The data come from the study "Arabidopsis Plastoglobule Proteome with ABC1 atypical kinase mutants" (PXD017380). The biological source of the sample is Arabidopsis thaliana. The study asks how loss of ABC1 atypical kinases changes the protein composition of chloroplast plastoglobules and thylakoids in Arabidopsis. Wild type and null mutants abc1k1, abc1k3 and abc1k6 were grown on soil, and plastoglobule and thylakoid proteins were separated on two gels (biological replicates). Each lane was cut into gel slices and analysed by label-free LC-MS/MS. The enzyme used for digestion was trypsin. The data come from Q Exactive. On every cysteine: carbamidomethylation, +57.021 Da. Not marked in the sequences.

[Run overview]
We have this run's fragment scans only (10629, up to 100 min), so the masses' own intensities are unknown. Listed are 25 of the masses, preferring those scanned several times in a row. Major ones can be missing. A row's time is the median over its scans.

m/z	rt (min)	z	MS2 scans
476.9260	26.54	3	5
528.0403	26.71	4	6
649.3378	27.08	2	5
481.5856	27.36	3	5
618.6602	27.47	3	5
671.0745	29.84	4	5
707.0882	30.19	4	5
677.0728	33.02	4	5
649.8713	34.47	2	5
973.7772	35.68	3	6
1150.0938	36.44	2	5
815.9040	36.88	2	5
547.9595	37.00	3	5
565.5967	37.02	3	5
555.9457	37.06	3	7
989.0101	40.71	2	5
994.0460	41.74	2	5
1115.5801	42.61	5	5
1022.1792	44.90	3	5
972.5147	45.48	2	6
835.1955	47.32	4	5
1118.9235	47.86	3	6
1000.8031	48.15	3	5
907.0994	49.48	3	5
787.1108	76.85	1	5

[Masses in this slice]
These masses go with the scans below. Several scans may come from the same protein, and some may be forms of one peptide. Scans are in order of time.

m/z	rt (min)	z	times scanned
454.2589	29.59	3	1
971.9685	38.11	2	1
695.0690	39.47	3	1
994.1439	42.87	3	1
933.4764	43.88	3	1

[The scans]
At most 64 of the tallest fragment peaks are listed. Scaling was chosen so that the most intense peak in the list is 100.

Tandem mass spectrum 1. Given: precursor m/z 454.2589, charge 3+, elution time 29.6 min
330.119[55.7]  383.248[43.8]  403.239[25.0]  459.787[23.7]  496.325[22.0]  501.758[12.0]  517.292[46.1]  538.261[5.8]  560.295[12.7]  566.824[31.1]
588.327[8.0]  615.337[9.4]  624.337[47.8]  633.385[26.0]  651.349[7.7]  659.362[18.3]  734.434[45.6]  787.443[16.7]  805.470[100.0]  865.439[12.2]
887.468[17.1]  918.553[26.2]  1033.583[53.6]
Rank 1: IDVDIATHIHVK (very strong, 99%)
Ions assigned: 403.239 y7(2+), 459.787 y8(2+), 496.325 y4, 517.292 y9(2+), 566.824 y10(2+), 615.337 y11-H2O(2+), 624.337 y11(2+), 633.385 y5, 734.434 y6, 805.470 y7, 865.439 b8, 918.553 y8, 1033.583 y9

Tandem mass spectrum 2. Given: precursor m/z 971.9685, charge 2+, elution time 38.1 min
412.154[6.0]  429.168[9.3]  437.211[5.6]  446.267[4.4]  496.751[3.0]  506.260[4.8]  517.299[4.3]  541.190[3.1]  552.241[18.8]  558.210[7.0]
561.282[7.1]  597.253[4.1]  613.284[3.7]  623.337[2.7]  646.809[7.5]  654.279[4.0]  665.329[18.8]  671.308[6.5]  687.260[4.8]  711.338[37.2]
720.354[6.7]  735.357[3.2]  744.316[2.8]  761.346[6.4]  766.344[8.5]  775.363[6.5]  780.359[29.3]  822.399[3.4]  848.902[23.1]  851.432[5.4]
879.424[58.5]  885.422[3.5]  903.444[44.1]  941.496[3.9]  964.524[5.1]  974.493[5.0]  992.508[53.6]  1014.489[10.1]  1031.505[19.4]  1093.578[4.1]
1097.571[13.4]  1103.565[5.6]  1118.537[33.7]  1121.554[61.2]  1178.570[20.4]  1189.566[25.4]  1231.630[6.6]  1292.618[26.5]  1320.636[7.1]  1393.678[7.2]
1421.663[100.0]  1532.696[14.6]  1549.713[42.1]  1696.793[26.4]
Rank 1: GFAFVTMASGEEAQAAIDK (strong, 90%)
Ions assigned: 446.267 y4, 517.299 y5, 711.338 y14(2+), 974.493 y9, 1014.489 y10-NH3, 1031.505 y10, 1118.537 y11, 1189.566 y12, 1320.636 y13, 1421.663 y14

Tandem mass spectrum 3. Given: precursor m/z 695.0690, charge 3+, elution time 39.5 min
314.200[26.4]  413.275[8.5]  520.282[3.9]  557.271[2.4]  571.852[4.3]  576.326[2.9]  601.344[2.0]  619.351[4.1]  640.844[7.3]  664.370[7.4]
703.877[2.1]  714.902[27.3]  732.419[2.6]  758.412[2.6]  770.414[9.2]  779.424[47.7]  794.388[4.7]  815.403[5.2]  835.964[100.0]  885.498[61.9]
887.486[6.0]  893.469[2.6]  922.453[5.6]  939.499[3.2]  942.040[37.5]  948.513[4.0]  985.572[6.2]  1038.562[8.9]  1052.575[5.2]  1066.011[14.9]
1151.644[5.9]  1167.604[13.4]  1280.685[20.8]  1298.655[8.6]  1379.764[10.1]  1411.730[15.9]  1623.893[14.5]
Rank 1: SLLVIETADRPGLVVEMIK (very strong, 99%)
Ions assigned: 413.275 b4, 520.282 y4, 601.344 y5-H2O, 619.351 y5, 664.370 y12(2+), 714.902 y13(2+), 770.414 y14-H2O(2+), 779.424 y14(2+), 835.964 y15(2+), 885.498 y16(2+), 942.040 y17(2+), 985.572 y9

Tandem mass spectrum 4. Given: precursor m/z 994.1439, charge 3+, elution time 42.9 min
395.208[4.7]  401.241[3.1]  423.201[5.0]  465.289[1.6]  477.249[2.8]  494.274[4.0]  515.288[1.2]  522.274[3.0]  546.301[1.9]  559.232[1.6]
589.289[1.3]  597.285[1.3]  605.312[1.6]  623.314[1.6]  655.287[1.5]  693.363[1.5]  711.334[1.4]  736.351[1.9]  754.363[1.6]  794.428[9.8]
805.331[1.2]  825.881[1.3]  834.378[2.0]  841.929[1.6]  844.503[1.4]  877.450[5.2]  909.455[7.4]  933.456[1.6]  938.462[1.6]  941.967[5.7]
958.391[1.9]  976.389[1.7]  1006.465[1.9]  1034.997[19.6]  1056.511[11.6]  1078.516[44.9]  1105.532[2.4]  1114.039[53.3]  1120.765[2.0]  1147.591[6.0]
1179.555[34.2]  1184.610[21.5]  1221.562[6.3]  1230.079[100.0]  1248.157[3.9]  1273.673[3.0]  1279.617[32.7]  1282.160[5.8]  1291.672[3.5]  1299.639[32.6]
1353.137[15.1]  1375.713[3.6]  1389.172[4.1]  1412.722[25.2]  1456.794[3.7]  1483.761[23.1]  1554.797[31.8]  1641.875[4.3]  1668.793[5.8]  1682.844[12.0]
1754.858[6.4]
Compared with scan 2, the neutral mass is about 1037.49 Da heavier. Moved by the same mass, divided by the ion's charge: that scan's y4 to 1483.761 (y13 here), y5 to 1554.797 (y14 here), y14(2+) to 1230.079 (y23(2+) here).
Rank 1: GFAFVTMASGEEAQAAIDKFDTFQVSGR (very strong, 99%)
Ions assigned: 395.208 a4, 423.201 b4, 494.274 a5, 522.274 b5, 546.301 y5, 605.312 b6-H2O, 623.314 b6, 693.363 y6, 736.351 b7-H2O, 754.363 b7, 794.428 y7, 841.929 y15(2+), 877.450 y16(2+), 909.455 y8, 933.456 y17-NH3(2+), 941.967 y17(2+), 1034.997 y19(2+), 1056.511 y9, 1078.516 y20(2+), 1105.532 y21-NH3(2+), 1114.039 y21(2+), 1179.555 y22(2+), 1184.610 y10, 1221.562 y23-NH3(2+), 1230.079 y23(2+), 1279.617 y24(2+), 1299.639 y11, 1353.137 y25(2+), 1412.722 y12, 1483.761 y13, 1554.797 y14, 1682.844 y15

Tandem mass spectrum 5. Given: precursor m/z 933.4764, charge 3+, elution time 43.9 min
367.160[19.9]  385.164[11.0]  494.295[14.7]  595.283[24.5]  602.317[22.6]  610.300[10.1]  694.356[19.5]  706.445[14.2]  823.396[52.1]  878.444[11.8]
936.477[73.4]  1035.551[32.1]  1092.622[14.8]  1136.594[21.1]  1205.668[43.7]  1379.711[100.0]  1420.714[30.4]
Rank 1: VPTPVVIIDQDSDPDATVLEVTFGDR (strong, 90%)
Ions assigned: 494.295 b5, 595.283 y5, 694.356 y6, 706.445 b7, 823.396 y7, 936.477 y8, 1035.551 y9, 1136.594 y10, 1379.711 b13

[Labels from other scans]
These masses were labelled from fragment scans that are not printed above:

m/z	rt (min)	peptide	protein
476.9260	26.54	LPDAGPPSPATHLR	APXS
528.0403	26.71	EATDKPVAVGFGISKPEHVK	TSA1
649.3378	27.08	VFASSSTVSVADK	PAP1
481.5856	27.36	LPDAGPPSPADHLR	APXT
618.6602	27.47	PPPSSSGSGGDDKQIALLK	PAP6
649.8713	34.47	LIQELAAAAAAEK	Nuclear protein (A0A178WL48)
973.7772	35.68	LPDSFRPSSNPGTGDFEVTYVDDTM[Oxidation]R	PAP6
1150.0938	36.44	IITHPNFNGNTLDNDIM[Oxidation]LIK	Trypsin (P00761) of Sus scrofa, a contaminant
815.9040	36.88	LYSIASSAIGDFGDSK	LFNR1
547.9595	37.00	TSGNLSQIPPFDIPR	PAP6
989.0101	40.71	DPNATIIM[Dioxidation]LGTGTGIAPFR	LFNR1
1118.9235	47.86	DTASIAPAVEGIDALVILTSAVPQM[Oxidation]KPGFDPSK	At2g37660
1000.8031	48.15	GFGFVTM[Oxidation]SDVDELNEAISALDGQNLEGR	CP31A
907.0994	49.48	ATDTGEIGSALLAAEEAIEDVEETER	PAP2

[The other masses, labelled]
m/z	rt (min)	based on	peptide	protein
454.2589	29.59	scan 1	IDVDIATHIHVK	ACR12
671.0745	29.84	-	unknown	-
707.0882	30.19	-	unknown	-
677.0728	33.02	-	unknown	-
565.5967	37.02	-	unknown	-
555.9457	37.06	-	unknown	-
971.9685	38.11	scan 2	GFAFVTMASGEEAQAAIDK	RRM domain-containing protein (A0A178W0G5)
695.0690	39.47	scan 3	SLLVIETADRPGLVVEMIK	ACR12
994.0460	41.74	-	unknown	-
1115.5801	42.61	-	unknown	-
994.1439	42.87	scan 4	GFAFVTMASGEEAQAAIDKFDTFQVSGR	RRM domain-containing protein (A0A178W0G5)
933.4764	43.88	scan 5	VPTPVVIIDQDSDPDATVLEVTFGDR	ACR11
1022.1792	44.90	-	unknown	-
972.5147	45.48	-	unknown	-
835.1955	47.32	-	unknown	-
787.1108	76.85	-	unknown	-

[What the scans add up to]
- Scans 1 and 3: 2 peptides of ACT domain-containing protein ACR12 (ACR12, Q9LZ23). These scans cover residues 205-216 and 223-241 of its 301 residues.
- Scans 2 and 4: 2 peptides of RRM domain-containing protein (AXX17_At2g31980, A0A178W0G5). These scans cover residues 136-163 of its 308 residues.